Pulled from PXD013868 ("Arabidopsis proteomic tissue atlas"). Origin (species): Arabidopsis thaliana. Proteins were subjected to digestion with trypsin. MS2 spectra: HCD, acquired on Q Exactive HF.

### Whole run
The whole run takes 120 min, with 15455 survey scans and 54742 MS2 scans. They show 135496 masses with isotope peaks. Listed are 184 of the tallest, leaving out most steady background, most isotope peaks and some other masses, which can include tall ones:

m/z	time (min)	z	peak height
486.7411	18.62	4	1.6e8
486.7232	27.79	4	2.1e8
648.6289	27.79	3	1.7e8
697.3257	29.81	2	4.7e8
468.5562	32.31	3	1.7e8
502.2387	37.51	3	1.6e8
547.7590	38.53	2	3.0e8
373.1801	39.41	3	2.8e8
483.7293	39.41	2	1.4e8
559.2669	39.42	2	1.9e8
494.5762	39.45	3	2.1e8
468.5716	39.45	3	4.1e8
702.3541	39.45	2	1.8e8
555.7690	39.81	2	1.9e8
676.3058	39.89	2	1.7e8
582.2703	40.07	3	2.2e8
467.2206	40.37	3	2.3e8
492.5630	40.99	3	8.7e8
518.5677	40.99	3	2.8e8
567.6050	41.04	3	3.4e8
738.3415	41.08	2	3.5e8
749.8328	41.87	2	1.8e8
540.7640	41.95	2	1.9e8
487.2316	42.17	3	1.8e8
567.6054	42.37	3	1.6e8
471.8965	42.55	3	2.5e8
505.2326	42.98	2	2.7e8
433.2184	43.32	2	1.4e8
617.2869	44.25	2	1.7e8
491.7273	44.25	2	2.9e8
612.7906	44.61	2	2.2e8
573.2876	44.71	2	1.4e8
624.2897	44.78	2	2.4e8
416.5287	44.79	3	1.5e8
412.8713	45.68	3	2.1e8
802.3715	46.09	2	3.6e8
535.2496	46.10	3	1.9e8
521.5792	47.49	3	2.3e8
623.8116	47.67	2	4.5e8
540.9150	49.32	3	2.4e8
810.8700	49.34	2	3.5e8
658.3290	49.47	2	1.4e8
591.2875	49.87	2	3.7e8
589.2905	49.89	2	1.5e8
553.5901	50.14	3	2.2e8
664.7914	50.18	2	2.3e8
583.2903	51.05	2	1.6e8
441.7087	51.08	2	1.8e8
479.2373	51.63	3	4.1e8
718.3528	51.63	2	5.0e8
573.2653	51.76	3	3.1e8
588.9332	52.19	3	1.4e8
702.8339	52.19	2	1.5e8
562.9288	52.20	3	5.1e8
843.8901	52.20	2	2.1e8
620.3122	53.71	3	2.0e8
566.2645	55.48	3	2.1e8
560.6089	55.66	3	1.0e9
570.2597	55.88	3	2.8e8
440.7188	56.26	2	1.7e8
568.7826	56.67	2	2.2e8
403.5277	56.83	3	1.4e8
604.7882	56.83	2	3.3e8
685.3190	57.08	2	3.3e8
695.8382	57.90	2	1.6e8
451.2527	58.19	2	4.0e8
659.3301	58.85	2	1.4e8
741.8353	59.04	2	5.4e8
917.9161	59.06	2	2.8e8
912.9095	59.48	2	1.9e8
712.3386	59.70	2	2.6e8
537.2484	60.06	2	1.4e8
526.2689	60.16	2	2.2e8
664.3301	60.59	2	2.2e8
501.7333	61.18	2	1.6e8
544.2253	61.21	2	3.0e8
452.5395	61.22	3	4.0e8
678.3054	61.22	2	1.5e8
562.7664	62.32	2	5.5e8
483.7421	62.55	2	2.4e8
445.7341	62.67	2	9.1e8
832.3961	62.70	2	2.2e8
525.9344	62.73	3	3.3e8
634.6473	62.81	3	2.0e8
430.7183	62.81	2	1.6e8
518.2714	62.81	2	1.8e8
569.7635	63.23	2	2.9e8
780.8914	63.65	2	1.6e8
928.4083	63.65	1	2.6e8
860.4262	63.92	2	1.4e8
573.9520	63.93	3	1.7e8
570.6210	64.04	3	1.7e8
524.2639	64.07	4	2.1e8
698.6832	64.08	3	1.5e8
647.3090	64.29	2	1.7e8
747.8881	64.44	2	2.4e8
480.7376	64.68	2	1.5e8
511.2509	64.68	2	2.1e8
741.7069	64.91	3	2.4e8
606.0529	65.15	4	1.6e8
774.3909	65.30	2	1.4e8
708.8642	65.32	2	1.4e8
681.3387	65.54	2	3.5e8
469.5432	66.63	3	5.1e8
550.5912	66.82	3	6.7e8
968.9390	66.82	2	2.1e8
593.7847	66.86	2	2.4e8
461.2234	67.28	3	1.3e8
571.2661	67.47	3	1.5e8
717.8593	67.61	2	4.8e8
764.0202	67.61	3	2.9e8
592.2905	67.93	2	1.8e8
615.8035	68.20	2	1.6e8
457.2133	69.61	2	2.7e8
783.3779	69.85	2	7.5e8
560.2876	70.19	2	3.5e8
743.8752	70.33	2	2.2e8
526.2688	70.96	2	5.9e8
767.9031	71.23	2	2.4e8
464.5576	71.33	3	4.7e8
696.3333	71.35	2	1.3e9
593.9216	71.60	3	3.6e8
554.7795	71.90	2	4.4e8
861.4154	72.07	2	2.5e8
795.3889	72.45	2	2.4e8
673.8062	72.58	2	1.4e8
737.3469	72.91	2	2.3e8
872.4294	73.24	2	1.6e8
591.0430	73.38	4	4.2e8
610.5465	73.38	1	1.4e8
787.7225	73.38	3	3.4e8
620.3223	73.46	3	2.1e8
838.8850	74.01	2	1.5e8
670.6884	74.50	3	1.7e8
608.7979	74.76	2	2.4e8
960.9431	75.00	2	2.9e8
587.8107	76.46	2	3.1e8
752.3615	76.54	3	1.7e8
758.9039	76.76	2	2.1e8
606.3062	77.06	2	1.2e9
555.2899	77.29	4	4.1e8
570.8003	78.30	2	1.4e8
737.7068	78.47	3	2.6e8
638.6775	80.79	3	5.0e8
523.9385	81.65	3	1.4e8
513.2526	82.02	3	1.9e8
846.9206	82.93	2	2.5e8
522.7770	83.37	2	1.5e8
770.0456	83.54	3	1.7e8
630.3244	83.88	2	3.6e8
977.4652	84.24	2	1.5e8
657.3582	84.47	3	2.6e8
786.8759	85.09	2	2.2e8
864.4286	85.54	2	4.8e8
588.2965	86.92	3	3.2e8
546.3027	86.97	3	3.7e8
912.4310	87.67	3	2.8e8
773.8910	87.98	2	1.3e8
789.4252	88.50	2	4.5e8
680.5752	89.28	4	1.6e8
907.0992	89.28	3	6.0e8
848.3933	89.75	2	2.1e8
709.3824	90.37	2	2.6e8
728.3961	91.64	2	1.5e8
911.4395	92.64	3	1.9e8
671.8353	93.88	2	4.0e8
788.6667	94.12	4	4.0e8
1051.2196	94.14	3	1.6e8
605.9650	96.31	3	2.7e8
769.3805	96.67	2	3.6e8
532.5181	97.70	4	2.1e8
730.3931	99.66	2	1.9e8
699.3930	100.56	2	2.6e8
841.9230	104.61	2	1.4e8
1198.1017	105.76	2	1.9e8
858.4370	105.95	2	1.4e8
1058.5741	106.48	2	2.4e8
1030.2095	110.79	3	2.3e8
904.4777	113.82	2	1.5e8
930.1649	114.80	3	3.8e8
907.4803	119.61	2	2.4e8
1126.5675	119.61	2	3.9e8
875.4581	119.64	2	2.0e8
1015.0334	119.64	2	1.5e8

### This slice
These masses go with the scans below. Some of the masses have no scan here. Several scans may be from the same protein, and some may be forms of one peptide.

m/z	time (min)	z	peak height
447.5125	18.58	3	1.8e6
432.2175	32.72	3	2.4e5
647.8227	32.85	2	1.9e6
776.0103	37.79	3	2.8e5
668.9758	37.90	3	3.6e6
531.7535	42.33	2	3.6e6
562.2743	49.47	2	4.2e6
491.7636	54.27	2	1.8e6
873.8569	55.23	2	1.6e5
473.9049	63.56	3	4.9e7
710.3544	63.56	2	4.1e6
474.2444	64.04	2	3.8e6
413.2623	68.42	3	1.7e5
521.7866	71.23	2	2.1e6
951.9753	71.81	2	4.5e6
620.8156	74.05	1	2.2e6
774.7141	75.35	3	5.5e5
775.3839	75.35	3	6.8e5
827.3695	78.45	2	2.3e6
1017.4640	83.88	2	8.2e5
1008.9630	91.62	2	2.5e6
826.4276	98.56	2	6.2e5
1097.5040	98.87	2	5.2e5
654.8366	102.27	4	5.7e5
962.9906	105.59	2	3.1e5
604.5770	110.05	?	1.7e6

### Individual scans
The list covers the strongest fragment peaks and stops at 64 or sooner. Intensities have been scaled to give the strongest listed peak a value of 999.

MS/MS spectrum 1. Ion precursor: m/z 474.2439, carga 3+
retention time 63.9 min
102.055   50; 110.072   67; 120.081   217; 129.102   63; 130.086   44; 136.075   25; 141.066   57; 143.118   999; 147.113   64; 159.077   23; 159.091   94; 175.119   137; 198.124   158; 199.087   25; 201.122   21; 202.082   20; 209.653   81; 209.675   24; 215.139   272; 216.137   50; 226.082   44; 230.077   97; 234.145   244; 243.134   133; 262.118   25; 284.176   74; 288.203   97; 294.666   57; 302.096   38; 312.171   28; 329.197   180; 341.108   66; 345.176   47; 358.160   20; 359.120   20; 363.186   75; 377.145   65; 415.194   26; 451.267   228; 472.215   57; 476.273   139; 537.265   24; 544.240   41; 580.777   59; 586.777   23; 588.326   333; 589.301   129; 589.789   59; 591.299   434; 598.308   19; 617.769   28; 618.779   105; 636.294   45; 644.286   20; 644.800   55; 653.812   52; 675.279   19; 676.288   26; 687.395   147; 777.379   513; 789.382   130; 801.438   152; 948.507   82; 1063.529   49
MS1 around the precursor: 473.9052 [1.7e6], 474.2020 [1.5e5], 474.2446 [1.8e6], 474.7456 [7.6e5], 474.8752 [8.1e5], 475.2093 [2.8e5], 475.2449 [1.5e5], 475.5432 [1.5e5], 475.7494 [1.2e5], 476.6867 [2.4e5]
Call: IENDFNVHYLR via the M+1 peak
Probability: 90%
Source protein: DNA primase (POLA3, F4JZZ1)
What each peak is: y1 at 175.119, y2 at 288.203, y3 at 451.267, y4 at 588.326, y4++ at 294.666, y5 at 687.395, y6 at 801.438, y7 at 948.507, y8 at 1063.529, y10++ at 653.812, b2 at 243.134, y9-NH3++ at 580.777, a2 at 215.139, internal END-H2O at 341.108, internal END at 359.120, internal NDF at 377.145, imm. E at 102.055, imm. H at 110.072, imm. F at 120.081, imm. Y at 136.075

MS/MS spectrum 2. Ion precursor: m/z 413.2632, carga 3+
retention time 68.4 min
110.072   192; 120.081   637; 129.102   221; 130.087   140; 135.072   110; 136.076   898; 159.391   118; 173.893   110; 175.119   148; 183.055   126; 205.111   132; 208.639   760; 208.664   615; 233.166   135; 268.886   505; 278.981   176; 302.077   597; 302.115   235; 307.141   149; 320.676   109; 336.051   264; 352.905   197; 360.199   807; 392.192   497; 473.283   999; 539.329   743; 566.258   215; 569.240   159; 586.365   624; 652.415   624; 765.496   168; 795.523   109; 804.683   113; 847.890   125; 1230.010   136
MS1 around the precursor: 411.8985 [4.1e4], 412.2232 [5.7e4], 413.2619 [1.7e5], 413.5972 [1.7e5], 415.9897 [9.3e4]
Call: RLPTAILIGQR
Probability: 99%
Source protein: hypothetical protein (At3g07640, A0A384LJJ6)
What each peak is: y1 at 175.119, y3 at 360.199, y4 at 473.283, y5 at 586.365, b5 at 539.329, b6 at 652.415, b7 at 765.496

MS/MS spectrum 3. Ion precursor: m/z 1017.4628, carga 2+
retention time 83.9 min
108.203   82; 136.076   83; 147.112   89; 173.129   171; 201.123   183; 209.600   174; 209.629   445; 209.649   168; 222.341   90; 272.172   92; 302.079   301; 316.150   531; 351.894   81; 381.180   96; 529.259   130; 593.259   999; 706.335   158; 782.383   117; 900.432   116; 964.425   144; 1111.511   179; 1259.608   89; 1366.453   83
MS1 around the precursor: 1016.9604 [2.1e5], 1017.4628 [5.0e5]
Call: SLDLSENYFSGNLPDSM[Oxidation]K via the M+1 peak
Probability: 90%
Source protein: Leucine-rich repeat receptor-like protein kinase PXC2 (PXC2, Q9LZV7)
What each peak is: y1 at 147.112, y3 at 381.180, y5 at 593.259, y6 at 706.335, y10 at 1111.511, b2 at 201.123, b3 at 316.150, y5-CH4SO at 529.259, a2 at 173.129, imm. Y at 136.076

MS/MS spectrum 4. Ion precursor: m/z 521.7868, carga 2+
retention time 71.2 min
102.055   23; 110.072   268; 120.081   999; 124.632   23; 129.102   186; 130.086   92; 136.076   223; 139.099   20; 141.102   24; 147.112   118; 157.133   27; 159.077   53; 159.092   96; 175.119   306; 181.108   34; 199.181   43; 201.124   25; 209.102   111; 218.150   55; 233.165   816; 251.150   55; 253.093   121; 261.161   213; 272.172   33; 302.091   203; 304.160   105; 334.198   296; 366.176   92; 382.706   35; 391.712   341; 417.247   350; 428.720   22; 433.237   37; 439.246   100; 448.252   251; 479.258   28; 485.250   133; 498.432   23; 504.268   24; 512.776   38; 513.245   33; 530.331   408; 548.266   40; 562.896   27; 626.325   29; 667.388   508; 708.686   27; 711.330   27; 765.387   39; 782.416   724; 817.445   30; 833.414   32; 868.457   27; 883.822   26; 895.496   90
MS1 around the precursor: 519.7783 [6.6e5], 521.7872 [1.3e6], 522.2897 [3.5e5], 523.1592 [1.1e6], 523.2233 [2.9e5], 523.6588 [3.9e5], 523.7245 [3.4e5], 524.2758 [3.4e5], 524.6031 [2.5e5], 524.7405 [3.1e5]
Call: FLDHLLER
Probability: 99%
Source protein: SCY1-like protein 2 B (SCYL2B, Q9C9H8)
What each peak is: y1 at 175.119, y2 at 304.160, y3 at 417.247, y4 at 530.331, y5 at 667.388, y5++ at 334.198, y6 at 782.416, y6++ at 391.712, y7 at 895.496, y7++ at 448.252, b2 at 261.161, b4 at 513.245, b5 at 626.325, b7 at 868.457, y6-NH3 at 765.387, y6-H2O++ at 382.706, y7-H2O++ at 439.246, a2 at 233.165, a4 at 485.250, parent-H2O++ at 512.776, internal HL at 251.150, internal DH at 253.093, internal LDH at 366.176, internal LDHL at 479.258, imm. E at 102.055, imm. H at 110.072, imm. F at 120.081

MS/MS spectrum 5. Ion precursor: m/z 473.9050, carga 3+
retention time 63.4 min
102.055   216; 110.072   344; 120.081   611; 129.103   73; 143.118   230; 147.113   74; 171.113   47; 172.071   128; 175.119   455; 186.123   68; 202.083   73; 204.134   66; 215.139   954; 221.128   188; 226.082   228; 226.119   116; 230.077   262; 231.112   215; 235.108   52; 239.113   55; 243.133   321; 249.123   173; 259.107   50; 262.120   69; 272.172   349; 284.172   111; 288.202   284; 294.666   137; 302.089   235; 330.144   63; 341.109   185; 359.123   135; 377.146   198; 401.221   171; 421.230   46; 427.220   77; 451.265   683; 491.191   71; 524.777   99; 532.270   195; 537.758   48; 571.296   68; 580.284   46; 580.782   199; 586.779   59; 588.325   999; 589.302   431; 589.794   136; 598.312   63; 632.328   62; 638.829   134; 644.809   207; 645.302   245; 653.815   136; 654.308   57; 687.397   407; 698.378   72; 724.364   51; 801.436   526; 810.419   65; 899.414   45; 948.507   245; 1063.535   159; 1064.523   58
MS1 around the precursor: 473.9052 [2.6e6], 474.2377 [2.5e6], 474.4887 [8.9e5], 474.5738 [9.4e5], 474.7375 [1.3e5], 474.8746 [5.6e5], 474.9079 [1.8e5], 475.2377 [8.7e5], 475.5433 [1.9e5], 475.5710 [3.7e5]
Call: IENDFNVHYLR
Probability: 99%
Source protein: DNA primase (POLA3, F4JZZ1)
What each peak is: y1 at 175.119, y2 at 288.202, y3 at 451.265, y4 at 588.325, y4++ at 294.666, y5 at 687.397, y6 at 801.436, y6++ at 401.221, y7 at 948.507, y8 at 1063.535, y8++ at 532.270, y10++ at 653.815, b2 at 243.133, y4-NH3 at 571.296, y9-H2O++ at 580.284, y9-NH3++ at 580.782, y10-H2O++ at 644.809, y10-NH3++ at 645.302, a2 at 215.139, internal ND-CO at 202.083, internal ND at 230.077, internal FN at 262.120, internal END-H2O at 341.109, internal END at 359.123, internal NDF at 377.146, internal NDFN at 491.191, imm. E at 102.055, imm. H at 110.072, imm. F at 120.081

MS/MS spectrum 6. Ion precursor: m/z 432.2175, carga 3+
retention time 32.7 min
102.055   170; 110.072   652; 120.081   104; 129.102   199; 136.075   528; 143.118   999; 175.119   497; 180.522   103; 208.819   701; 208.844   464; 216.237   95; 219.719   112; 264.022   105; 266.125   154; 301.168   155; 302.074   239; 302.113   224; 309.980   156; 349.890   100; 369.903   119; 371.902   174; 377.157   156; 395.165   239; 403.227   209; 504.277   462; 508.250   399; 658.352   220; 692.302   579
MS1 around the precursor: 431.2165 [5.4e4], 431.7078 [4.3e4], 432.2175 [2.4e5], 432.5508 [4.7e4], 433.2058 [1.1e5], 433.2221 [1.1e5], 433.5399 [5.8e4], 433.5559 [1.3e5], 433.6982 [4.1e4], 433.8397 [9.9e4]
Call: HQEIEGPTVER
Probability: 99%
Source protein: AT3g12650/T2E22_103 (T2E22.4, Q9LTX0)
What each peak is: y1 at 175.119, y3 at 403.227, y4 at 504.277, y5++ at 301.168, y6 at 658.352, b2 at 266.125, b3 at 395.165, b4 at 508.250, b3-H2O at 377.157, imm. E at 102.055, imm. H at 110.072

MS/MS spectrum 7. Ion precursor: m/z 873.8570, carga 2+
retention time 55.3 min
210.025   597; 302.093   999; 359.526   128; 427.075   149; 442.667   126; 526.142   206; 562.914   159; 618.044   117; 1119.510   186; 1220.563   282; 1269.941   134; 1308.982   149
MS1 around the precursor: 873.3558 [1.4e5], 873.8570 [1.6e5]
Call: unknown

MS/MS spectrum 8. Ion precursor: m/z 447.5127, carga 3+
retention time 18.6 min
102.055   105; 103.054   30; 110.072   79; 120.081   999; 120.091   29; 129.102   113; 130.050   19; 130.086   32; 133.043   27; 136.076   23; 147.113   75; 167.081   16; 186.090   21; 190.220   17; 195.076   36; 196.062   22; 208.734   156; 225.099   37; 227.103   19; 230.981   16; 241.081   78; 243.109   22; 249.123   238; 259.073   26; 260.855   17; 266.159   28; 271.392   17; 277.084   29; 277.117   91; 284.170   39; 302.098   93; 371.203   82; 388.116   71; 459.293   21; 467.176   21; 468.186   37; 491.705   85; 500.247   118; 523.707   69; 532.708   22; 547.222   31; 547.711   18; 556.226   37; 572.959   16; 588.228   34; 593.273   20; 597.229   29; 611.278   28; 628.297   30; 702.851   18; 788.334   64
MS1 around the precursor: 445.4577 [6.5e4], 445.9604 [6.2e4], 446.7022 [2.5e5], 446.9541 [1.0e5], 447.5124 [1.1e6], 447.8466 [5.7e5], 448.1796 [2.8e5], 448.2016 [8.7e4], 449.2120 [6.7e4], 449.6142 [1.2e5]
Call: FEEM[Oxidation]C[Carbamidomethyl]QESHK
Probability: 99%
Source protein: Translation initiation factor eIF2B subunit epsilon (At2g34970, O64760)
What each peak is: y1 at 147.113, y2 at 284.170, y3 at 371.203, y4 at 500.247, y5 at 628.297, y6 at 788.334, y7++ at 468.186, y8++ at 532.708, y9++ at 597.229, b2 at 277.117, y1-H2O at 129.102, y1-NH3 at 130.086, y2-H2O at 266.159, y5-NH3 at 611.278, y8-H2O++ at 523.707, y9-H2O++ at 588.228, a2 at 249.123, internal SH at 225.099, internal EM[Oxidation]-H2O at 259.073, internal EM[Oxidation] at 277.084, imm. E at 102.055, imm. H at 110.072, imm. F at 120.081, imm. C(cam) at 133.043

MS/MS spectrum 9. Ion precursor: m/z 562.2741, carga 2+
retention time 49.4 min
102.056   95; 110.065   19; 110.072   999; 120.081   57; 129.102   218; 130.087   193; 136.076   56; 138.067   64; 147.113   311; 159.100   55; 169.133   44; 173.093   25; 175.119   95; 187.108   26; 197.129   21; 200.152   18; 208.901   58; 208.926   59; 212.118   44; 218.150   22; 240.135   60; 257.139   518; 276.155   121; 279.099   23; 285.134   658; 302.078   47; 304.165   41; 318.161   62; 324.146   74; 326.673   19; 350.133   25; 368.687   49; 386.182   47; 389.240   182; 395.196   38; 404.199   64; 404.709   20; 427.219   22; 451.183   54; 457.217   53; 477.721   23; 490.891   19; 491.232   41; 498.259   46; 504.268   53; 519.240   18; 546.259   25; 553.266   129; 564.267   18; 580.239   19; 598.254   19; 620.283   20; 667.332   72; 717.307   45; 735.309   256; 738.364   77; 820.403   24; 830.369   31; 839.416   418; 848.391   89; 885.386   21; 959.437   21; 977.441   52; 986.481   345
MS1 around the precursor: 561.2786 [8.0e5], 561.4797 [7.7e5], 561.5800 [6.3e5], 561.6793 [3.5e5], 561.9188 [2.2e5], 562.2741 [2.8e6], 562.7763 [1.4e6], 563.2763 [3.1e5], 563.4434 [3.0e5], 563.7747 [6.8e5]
Call: HFTAYDLEK
Probability: 99%
Source protein: Probable beta-D-xylosidase 6 (BXL6, Q9LXA8)
What each peak is: y1 at 147.113, y2 at 276.155, y3 at 389.240, y4 at 504.268, y5 at 667.332, y6 at 738.364, y7 at 839.416, y8 at 986.481, b2 at 285.134, b3 at 386.182, b4 at 457.217, b5 at 620.283, b6 at 735.309, b7 at 848.391, b8 at 977.441, y1-H2O at 129.102, y1-NH3 at 130.087, a2 at 257.139, a7 at 820.403, parent-H2O++ at 553.266, internal TA at 173.093, internal YD at 279.099, internal AYD at 350.133, internal TAYD at 451.183, imm. E at 102.056, imm. H at 110.072, imm. F at 120.081, imm. Y at 136.076

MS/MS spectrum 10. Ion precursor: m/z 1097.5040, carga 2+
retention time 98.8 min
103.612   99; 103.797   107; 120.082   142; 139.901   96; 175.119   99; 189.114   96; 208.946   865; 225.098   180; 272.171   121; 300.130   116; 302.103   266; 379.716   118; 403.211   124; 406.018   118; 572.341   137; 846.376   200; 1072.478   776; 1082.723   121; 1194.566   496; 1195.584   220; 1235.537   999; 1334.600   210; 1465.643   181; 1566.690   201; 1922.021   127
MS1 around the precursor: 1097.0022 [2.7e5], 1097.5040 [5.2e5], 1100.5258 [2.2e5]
Call: ANNLDVTMVYPEPWC[Carbamidomethyl]MPR via the M+1 peak
Probability: 99%
Source protein: Monodehydroascorbate reductase 2 (MDAR2, Q93WJ8)
What each peak is: y1 at 175.119, y2 at 272.171, y3 at 403.211, y6 at 846.376, y8 at 1072.478, y9 at 1235.537, y10 at 1334.600, y11 at 1465.643, y12 at 1566.690, b3 at 300.130

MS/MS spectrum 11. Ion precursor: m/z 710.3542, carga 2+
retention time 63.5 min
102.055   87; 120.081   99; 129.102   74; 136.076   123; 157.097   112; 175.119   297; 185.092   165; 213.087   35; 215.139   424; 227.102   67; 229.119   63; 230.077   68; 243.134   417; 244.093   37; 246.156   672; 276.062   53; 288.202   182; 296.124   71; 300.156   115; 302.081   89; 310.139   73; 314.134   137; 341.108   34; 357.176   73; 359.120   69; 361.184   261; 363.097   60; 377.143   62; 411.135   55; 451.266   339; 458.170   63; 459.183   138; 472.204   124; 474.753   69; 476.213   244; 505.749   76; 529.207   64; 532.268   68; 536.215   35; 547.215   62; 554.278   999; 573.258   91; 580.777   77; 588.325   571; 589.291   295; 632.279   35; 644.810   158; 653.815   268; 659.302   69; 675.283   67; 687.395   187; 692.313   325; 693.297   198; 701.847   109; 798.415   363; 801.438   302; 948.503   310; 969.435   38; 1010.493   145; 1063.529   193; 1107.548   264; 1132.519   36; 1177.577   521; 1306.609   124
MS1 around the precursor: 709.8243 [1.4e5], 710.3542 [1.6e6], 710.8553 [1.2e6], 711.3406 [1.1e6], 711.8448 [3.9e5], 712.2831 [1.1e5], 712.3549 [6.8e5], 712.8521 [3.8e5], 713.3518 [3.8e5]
Same neutral mass as scan 5, in a different charge state and at about the same time. Shared peaks include scan 5's y3, y4, y5, y6, y7, y8, y8++ and y10++.
Call: IENDFNVHYLR
Probability: 99%
Source protein: DNA primase (POLA3, F4JZZ1)
What each peak is: y1 at 175.119, y2 at 288.202, y3 at 451.266, y4 at 588.325, y5 at 687.395, y6 at 801.438, y7 at 948.503, y7++ at 474.753, y8 at 1063.529, y8++ at 532.268, y9 at 1177.577, y9++ at 589.291, y10 at 1306.609, y10++ at 653.815, b2 at 243.134, b3 at 357.176, b4 at 472.204, b8 at 969.435, b9 at 1132.519, y9-NH3++ at 580.777, y10-H2O++ at 644.810, b8-H2O++ at 476.213, a2 at 215.139, parent-NH3++ at 701.847, internal ND at 230.077, internal EN at 244.093, internal END-H2O at 341.108, internal END at 359.120, internal NDF at 377.143, imm. E at 102.055, imm. F at 120.081, imm. Y at 136.076

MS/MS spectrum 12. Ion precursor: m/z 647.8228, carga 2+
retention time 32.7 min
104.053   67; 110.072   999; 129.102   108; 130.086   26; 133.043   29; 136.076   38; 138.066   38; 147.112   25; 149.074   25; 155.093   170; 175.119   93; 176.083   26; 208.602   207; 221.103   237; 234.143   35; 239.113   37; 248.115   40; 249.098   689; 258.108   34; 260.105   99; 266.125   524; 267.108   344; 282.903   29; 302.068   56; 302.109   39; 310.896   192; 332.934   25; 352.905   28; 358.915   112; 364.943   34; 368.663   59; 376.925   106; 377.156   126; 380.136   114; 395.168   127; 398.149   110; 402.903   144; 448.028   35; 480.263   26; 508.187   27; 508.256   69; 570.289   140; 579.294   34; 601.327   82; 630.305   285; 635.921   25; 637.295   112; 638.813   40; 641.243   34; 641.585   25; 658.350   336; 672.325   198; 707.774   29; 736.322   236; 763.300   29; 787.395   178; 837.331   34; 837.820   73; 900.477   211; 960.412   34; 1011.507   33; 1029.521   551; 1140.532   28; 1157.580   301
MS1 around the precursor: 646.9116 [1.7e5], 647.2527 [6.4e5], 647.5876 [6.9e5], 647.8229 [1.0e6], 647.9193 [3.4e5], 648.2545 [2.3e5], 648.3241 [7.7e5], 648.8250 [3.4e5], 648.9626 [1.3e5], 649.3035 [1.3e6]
Same neutral mass as scan 6, at another charge and at about the same time. Shared peaks include scan 6's b2, b3, b4, y1 and y6.
Call: HQEIEGPTVER
Probability: 99%
Source protein: AT3g12650/T2E22_103 (T2E22.4, Q9LTX0)
What each peak is: y1 at 175.119, y5 at 601.327, y6 at 658.350, y7 at 787.395, y8 at 900.477, y9 at 1029.521, y10 at 1157.580, y10++ at 579.294, b2 at 266.125, b3 at 395.168, b4 at 508.256, b5 at 637.295, y9-H2O at 1011.507, y10-H2O++ at 570.289, b2-H2O at 248.115, b2-NH3 at 249.098, b3-H2O at 377.156, parent-H2O++ at 638.813, internal QE at 258.108, imm. H at 110.072

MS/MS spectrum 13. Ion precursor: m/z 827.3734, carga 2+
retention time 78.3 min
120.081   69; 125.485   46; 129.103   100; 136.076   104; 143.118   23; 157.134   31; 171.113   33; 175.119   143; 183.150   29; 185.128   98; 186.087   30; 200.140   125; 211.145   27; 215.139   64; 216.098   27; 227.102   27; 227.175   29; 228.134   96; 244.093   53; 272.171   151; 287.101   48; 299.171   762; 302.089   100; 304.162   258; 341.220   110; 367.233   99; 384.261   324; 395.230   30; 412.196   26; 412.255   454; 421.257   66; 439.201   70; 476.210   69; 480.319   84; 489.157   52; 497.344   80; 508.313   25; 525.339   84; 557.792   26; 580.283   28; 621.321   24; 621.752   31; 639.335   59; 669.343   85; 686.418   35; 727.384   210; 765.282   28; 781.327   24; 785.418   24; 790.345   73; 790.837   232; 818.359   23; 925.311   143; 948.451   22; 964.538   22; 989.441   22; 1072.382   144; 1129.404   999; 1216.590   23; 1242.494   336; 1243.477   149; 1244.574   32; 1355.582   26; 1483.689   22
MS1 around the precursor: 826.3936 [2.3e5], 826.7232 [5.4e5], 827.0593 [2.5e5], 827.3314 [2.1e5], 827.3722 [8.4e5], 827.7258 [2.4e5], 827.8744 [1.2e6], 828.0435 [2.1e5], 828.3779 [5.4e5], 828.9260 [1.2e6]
Call: LANLIGFC[Carbamidomethyl]C[Carbamidomethyl]EGDER
Probability: 99%
Source protein: Serine/threonine-protein kinase BSK5 (BSK5, Q9FIL1)
What each peak is: y1 at 175.119, y2 at 304.162, y4 at 476.210, y6 at 765.282, y7 at 925.311, y8 at 1072.382, y9 at 1129.404, y10 at 1242.494, y10++ at 621.752, y11 at 1355.582, b2 at 185.128, b3 at 299.171, b4 at 412.255, b5 at 525.339, b4-NH3 at 395.230, b5-NH3 at 508.313, a2 at 157.134, a4 at 384.261, a5 at 497.344, parent-H2O++ at 818.359, internal IG-CO at 143.118, internal IG at 171.113, internal AN at 186.087, internal NL-CO at 200.140, internal LI at 227.175, internal NL at 228.134, internal NLI at 341.220, imm. F at 120.081

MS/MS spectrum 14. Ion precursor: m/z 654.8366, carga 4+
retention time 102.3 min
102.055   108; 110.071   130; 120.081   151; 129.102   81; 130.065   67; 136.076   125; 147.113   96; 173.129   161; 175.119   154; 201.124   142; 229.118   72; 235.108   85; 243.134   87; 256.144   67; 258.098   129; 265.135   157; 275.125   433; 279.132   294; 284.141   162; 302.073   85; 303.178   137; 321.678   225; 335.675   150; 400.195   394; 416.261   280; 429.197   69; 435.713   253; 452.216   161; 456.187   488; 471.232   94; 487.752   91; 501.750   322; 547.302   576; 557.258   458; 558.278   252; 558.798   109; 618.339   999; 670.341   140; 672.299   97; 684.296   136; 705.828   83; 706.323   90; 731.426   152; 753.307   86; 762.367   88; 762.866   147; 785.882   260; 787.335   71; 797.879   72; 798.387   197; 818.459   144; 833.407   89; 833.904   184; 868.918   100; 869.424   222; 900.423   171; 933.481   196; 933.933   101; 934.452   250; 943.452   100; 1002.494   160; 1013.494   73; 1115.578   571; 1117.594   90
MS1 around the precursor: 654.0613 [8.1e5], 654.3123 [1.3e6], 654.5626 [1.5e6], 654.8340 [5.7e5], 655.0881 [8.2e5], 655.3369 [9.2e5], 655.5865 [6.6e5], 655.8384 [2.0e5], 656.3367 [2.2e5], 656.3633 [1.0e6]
Call: LGLC[Carbamidomethyl]HGHQVIPWGDLDSLAMLQR
Probability: 99%
Source protein: Vacuolar protein sorting-associated protein 29 (VPS29, Q9STT2)
What each peak is: y1 at 175.119, y2 at 303.178, y3 at 416.261, y4 at 547.302, y5 at 618.339, y6 at 731.426, y7 at 818.459, y8 at 933.481, b8++ at 452.216, b9 at 1002.494, b9++ at 501.750, b10 at 1115.578, b14++ at 785.882, b17++ at 943.452, b15-NH3++ at 833.904, b17-H2O++ at 934.452, internal SL-CO at 173.129, internal SL at 201.124, internal DL at 229.118, internal PW-CO at 256.144, internal PW at 284.141, internal PWGD at 456.187, internal PWGDLD at 684.296, imm. H at 110.071

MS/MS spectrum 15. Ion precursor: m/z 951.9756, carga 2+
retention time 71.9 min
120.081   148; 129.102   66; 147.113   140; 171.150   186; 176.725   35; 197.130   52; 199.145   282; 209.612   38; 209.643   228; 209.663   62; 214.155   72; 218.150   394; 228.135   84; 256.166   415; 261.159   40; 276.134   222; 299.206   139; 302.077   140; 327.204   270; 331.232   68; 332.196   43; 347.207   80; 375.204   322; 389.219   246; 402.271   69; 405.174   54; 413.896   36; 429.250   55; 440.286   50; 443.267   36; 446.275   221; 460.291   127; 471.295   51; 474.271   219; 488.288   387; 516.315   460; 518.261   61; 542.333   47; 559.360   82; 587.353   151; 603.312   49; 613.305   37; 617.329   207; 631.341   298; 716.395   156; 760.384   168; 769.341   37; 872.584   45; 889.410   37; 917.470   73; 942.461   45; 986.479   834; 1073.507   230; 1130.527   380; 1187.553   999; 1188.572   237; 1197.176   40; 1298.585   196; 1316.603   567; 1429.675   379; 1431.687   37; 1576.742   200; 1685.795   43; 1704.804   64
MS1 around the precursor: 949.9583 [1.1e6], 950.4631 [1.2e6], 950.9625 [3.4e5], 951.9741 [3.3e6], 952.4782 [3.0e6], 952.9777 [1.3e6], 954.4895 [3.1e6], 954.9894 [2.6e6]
Call: VVGAFLEGGSPEEN[Deamidated]NAIAK
Probability: 95%
Source protein: Monodehydroascorbate reductase 2 (MDAR2, Q93WJ8)
What each peak is: y1 at 147.113, y2 at 218.150, y3 at 331.232, y4 at 402.271, y5 at 516.315, y6 at 631.341, y7 at 760.384, y9 at 986.479, y10 at 1073.507, y11 at 1130.527, y12 at 1187.553, y13 at 1316.603, y14 at 1429.675, y15 at 1576.742, y17 at 1704.804, b2 at 199.145, b3 at 256.166, b4 at 327.204, b5 at 474.271, b6 at 587.353, b7 at 716.395, b10 at 917.470, b17 at 1685.795, y1-H2O at 129.102, y13-H2O at 1298.585, a2 at 171.150, a4 at 299.206, a5 at 446.275, a6 at 559.360, internal VGA at 228.135, internal FL at 261.159, internal GAF at 276.134, internal AFL at 332.196, internal VGAF at 375.204, internal GAFL at 389.219, imm. F at 120.081

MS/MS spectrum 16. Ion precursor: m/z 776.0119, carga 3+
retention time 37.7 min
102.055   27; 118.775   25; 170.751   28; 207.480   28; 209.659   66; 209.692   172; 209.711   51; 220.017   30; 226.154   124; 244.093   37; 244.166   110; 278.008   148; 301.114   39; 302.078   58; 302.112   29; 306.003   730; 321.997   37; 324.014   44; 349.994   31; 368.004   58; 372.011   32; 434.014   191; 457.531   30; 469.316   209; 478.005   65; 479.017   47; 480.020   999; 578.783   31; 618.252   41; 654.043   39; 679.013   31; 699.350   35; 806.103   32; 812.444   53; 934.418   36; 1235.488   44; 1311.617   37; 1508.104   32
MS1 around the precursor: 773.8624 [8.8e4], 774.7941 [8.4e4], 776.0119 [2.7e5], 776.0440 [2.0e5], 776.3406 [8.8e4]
Call: TREETETSGEDMM[Oxidation]IDDPKPK via the M+1 peak
Probability: 50%
Lower-ranked matches: TREETETSGEDM[Oxidation]MIDDPKPK via the M+1 peak, probability 40%
Source protein: DNA primase (POLA3, F4JZZ1)
What each peak is (best match): y2 at 244.166, y4 at 469.316, y7 at 812.444, b8 at 934.418, b11 at 1235.488, b11++ at 618.252, y2-H2O at 226.154, imm. E at 102.055

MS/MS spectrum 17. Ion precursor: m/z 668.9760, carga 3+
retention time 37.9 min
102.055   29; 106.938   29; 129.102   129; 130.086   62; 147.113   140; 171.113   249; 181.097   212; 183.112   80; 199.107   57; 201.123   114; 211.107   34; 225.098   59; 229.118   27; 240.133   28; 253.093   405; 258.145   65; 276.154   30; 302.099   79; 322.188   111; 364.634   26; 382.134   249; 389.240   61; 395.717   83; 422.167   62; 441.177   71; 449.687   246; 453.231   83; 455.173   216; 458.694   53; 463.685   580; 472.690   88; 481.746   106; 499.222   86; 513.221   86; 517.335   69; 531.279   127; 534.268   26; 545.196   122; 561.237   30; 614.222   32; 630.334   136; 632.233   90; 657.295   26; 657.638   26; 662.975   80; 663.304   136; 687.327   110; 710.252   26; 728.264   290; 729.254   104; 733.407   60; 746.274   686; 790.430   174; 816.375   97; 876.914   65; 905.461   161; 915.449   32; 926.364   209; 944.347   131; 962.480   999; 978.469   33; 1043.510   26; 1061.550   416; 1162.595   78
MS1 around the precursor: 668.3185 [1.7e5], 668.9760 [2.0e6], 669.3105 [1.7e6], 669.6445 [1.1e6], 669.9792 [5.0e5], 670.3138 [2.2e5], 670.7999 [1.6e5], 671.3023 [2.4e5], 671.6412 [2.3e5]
Call: DHEYSNPTVGDGSEKLEK
Probability: 99%
Source protein: Carboxylesterase 20 (CXE20, Q9LVB8)
What each peak is: y1 at 147.113, y2 at 276.154, y3 at 389.240, y4 at 517.335, y6 at 733.407, y7 at 790.430, y7++ at 395.717, y8 at 905.461, y8++ at 453.231, y9 at 962.480, y9++ at 481.746, y10 at 1061.550, y10++ at 531.279, y11 at 1162.595, y12++ at 630.334, y16++ at 876.914, b2 at 253.093, b3 at 382.134, b4 at 545.196, b5 at 632.233, b6 at 746.274, b7++ at 422.167, b8++ at 472.690, y1-H2O at 129.102, y1-NH3 at 130.086, y2-H2O at 258.145, b5-H2O at 614.222, b6-H2O at 728.264, b6-NH3 at 729.254, b6-H2O++ at 364.634, b8-H2O at 926.364, b8-H2O++ at 463.685, b9-H2O++ at 513.221, a2 at 225.098, parent-H2O+++ at 662.975, parent-NH3+++ at 663.304, internal PT-CO at 171.113, internal PT-H2O at 181.097, internal TV-H2O at 183.112, internal PT at 199.107, internal TV at 201.123, imm. E at 102.055

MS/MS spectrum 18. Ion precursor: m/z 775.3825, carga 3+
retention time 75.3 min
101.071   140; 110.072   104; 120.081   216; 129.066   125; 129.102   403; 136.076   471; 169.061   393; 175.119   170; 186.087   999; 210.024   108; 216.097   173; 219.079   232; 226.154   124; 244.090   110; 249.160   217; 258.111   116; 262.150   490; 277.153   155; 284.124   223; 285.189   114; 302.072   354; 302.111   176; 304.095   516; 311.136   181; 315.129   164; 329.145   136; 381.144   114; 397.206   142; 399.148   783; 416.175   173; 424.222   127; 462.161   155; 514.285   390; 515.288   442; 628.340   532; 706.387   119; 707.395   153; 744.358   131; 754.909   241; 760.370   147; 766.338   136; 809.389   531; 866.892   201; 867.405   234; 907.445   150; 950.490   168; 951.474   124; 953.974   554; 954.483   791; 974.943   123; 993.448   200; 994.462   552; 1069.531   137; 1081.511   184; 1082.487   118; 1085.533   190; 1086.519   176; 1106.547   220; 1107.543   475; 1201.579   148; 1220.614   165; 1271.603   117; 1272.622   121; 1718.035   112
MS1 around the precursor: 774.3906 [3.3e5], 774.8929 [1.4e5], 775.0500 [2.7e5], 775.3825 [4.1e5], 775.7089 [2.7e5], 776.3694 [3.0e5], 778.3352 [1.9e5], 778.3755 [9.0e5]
Call: GQETPGEDPKVVSEYGVEFVR via the M+2 peak
Probability: 90%
Source protein: Probable beta-D-xylosidase 6 (BXL6, Q9LXA8)
What each peak is: y1 at 175.119, y6 at 706.387, y9 at 1085.533, y13++ at 754.909, y17++ at 953.974, b2 at 186.087, b3 at 315.129, b4 at 416.175, b2-NH3 at 169.061, b4-NH3 at 399.148, internal PGE at 284.124, imm. Q at 101.071, imm. F at 120.081, imm. Y at 136.076, y6 M+1 at 707.395, y17++ M+1 at 954.483

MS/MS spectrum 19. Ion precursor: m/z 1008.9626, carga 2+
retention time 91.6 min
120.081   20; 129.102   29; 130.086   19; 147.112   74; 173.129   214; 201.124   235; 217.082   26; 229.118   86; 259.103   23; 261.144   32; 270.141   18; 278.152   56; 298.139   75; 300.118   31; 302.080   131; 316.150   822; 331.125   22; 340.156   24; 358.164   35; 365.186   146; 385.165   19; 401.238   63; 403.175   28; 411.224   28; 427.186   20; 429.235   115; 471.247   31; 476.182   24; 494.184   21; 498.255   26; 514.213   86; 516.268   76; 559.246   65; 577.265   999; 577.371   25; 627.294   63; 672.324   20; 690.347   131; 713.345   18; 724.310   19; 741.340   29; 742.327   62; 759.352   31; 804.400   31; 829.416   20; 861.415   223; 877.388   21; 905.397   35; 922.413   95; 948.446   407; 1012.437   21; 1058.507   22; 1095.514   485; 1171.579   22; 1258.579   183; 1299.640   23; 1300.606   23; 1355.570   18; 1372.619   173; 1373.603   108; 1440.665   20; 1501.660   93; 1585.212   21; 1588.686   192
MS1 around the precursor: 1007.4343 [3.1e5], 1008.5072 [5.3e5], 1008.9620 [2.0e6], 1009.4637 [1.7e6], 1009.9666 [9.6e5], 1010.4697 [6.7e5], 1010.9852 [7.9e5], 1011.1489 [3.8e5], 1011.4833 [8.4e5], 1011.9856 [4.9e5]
Call: SLDLSENYFSGNLPDSMK
Probability: 99%
Source protein: Leucine-rich repeat receptor-like protein kinase PXC2 (PXC2, Q9LZV7)
What each peak is: y1 at 147.112, y2 at 278.152, y3 at 365.186, y5 at 577.265, y6 at 690.347, y7 at 804.400, y8 at 861.415, y9 at 948.446, y10 at 1095.514, y11 at 1258.579, y12 at 1372.619, y13 at 1501.660, y14 at 1588.686, b2 at 201.124, b3 at 316.150, b4 at 429.235, b5 at 516.268, b7 at 759.352, b8 at 922.413, b13 at 1440.665, y1-H2O at 129.102, y1-NH3 at 130.086, b3-H2O at 298.139, b4-H2O at 411.224, b5-H2O at 498.255, b6-H2O at 627.294, b7-H2O at 741.340, b7-NH3 at 742.327, b8-NH3 at 905.397, a2 at 173.129, a4 at 401.238, internal SE at 217.082, internal LD at 229.118, internal SGN at 259.103, internal PDS at 300.118, internal SEN at 331.125, imm. F at 120.081

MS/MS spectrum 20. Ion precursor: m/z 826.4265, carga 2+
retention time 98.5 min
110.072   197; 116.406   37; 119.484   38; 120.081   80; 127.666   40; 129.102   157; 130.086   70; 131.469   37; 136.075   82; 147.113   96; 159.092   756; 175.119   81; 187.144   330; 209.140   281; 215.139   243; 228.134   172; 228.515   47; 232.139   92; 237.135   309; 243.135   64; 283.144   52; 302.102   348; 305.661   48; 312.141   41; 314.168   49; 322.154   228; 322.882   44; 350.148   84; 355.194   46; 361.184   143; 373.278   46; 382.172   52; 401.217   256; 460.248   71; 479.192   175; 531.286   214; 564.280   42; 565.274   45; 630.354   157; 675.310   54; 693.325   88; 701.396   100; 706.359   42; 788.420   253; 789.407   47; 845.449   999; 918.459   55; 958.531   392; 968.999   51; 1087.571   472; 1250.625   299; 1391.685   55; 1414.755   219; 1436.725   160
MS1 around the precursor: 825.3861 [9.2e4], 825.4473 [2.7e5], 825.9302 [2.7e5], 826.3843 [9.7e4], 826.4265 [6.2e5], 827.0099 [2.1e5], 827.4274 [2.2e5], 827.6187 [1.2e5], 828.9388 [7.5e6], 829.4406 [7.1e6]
Call: TLWYEIGSAVAVEGR via the M+1 peak
Probability: 99%
Source protein: Probable beta-D-xylosidase 6 (BXL6, Q9LXA8)
What each peak is: y1 at 175.119, y2 at 232.139, y3 at 361.184, y4 at 460.248, y5 at 531.286, y6 at 630.354, y7 at 701.396, y8 at 788.420, y9 at 845.449, y10 at 958.531, y11 at 1087.571, y12 at 1250.625, y13 at 1436.725, b2 at 215.139, b3 at 401.217, b4 at 564.280, b5 at 693.325, b5-H2O at 675.310, a2 at 187.144, internal EI at 243.135, internal WY-CO at 322.154, internal WY at 350.148, internal WYE at 479.192, imm. Y at 136.075, imm. W at 159.092

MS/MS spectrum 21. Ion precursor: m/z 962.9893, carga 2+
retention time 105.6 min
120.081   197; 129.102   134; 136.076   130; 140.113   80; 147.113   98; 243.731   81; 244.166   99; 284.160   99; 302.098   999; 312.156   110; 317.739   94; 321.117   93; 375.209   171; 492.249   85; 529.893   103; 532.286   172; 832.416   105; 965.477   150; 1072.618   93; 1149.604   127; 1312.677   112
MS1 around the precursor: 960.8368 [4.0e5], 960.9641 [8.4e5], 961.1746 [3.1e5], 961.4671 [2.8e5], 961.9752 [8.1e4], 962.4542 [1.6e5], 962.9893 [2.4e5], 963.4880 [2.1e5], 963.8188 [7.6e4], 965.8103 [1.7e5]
Call: TSLPDVYAIGDVATFPMK
Probability: 90%
Source protein: Monodehydroascorbate reductase 2 (MDAR2, Q93WJ8)
What each peak is: y1 at 147.113, y3 at 375.209, y9 at 965.477, y11 at 1149.604, y12 at 1312.677, y1-H2O at 129.102, b3-H2O at 284.160, internal PDV at 312.156, imm. F at 120.081, imm. Y at 136.076

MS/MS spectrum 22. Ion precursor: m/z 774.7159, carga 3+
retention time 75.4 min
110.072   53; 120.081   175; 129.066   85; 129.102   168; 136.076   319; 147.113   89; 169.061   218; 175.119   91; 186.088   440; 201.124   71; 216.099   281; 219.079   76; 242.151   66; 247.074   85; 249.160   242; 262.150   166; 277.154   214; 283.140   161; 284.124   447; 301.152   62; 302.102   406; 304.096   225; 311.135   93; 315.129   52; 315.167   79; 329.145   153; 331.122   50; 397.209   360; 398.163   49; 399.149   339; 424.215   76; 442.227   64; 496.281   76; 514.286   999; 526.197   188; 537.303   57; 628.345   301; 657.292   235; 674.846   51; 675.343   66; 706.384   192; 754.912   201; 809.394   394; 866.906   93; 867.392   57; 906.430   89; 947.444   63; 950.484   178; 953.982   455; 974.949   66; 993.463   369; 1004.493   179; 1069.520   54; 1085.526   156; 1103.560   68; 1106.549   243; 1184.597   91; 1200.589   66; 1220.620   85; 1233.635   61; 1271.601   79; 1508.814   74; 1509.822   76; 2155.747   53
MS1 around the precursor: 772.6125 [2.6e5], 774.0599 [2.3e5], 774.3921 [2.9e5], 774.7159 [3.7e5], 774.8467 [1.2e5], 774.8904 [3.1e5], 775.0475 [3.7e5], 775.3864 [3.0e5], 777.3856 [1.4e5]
Call: GQETPGEDPKVVSEYGVEFVR
Probability: 90%
Source protein: Probable beta-D-xylosidase 6 (BXL6, Q9LXA8)
What each peak is: y1 at 175.119, y6 at 706.384, y9 at 1085.526, y10 at 1184.597, y13 at 1508.814, y13++ at 754.912, y17++ at 953.982, y18++ at 1004.493, b2 at 186.088, b3 at 315.129, b2-NH3 at 169.061, b4-H2O at 398.163, b4-NH3 at 399.149, internal PGE at 284.124, imm. F at 120.081, imm. Y at 136.076, y13 M+1 at 1509.822

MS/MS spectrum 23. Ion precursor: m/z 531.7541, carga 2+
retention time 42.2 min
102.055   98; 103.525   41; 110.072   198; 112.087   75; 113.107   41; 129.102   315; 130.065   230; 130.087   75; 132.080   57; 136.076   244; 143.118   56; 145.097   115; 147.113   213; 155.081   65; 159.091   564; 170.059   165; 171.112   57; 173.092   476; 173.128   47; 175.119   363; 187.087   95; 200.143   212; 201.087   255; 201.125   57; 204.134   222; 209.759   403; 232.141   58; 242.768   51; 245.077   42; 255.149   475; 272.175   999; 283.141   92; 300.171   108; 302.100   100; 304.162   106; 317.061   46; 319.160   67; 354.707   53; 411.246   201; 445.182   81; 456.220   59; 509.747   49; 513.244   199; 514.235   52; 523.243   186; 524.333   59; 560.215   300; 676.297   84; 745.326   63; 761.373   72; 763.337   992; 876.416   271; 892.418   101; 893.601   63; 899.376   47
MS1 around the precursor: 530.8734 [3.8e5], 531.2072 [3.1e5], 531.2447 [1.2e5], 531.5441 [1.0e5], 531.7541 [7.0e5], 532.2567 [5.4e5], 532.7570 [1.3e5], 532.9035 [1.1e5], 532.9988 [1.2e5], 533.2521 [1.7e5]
Call: WLSYGHDGK
Probability: 99%
Source protein: DNA primase (POLA3, F4JZZ1)
What each peak is: y1 at 147.113, y2 at 204.134, y3 at 319.160, y4 at 456.220, y5 at 513.244, y6 at 676.297, y7 at 763.337, y8 at 876.416, b2 at 300.171, y1-H2O at 129.102, y1-NH3 at 130.087, y7-H2O at 745.326, a2 at 272.175, parent-NH3++ at 523.243, internal LS-CO at 173.128, internal LS at 201.125, internal SYGH at 445.182, imm. H at 110.072, imm. Y at 136.076, imm. W at 159.091

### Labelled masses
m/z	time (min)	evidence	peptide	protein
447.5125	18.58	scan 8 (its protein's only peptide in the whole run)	FEEM[Oxidation]C[Carbamidomethyl]QESHK	Translation initiation factor eIF2B subunit epsilon (O64760) (rests on one peptide)
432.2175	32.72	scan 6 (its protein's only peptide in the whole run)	HQEIEGPTVER	T2E22.4 (rests on one peptide)
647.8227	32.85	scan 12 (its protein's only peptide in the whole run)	HQEIEGPTVER	T2E22.4 (rests on one peptide)
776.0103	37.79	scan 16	TREETETSGEDMM[Oxidation]IDDPKPK via the M+1 peak (site uncertain)	POLA3
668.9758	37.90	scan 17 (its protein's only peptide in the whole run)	DHEYSNPTVGDGSEKLEK	CXE20 (rests on one peptide)
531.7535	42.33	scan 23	WLSYGHDGK	POLA3
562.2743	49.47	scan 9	HFTAYDLEK	BXL6
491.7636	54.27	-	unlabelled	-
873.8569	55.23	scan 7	unlabelled	-
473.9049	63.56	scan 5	IENDFNVHYLR	POLA3
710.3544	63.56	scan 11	IENDFNVHYLR	POLA3
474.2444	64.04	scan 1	IENDFNVHYLR via the M+1 peak	POLA3
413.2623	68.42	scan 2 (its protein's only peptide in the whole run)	RLPTAILIGQR	hypothetical protein (A0A384LJJ6) (rests on one peptide)
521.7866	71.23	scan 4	FLDHLLER	SCYL2B
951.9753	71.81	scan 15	VVGAFLEGGSPEEN[Deamidated]NAIAK	MDAR2
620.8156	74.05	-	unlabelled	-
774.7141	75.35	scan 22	GQETPGEDPKVVSEYGVEFVR	BXL6
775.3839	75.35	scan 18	GQETPGEDPKVVSEYGVEFVR via the M+2 peak	BXL6
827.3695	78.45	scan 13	LANLIGFC[Carbamidomethyl]C[Carbamidomethyl]EGDER	BSK5
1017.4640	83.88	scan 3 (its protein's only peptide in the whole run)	SLDLSENYFSGNLPDSM[Oxidation]K via the M+1 peak	PXC2 (rests on one peptide)
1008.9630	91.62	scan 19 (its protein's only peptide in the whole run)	SLDLSENYFSGNLPDSMK	PXC2 (rests on one peptide)
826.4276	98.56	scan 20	TLWYEIGSAVAVEGR via the M+1 peak	BXL6
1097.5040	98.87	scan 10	ANNLDVTMVYPEPWC[Carbamidomethyl]MPR via the M+1 peak	MDAR2
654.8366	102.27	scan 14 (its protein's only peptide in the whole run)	LGLC[Carbamidomethyl]HGHQVIPWGDLDSLAMLQR	VPS29 (rests on one peptide)
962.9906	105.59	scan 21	TSLPDVYAIGDVATFPMK	MDAR2
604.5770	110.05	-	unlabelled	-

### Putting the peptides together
- Scans 1, 5, 11, 16 and 23: 3 peptides of DNA primase (POLA3, F4JZZ1). These scans cover residues 2-32 and 47-55 of its 451 residues.
- Scans 9, 18, 20 and 22: 3 peptides of Probable beta-D-xylosidase 6 (BXL6, Q9LXA8). These scans cover residues 126-140, 168-188 and 228-236 of its 792 residues.
- Scans 10, 15 and 21: 3 peptides of Monodehydroascorbate reductase 2 (MDAR2, Q93WJ8). These scans cover residues 185-202, 288-305 and 392-410 of its 435 residues.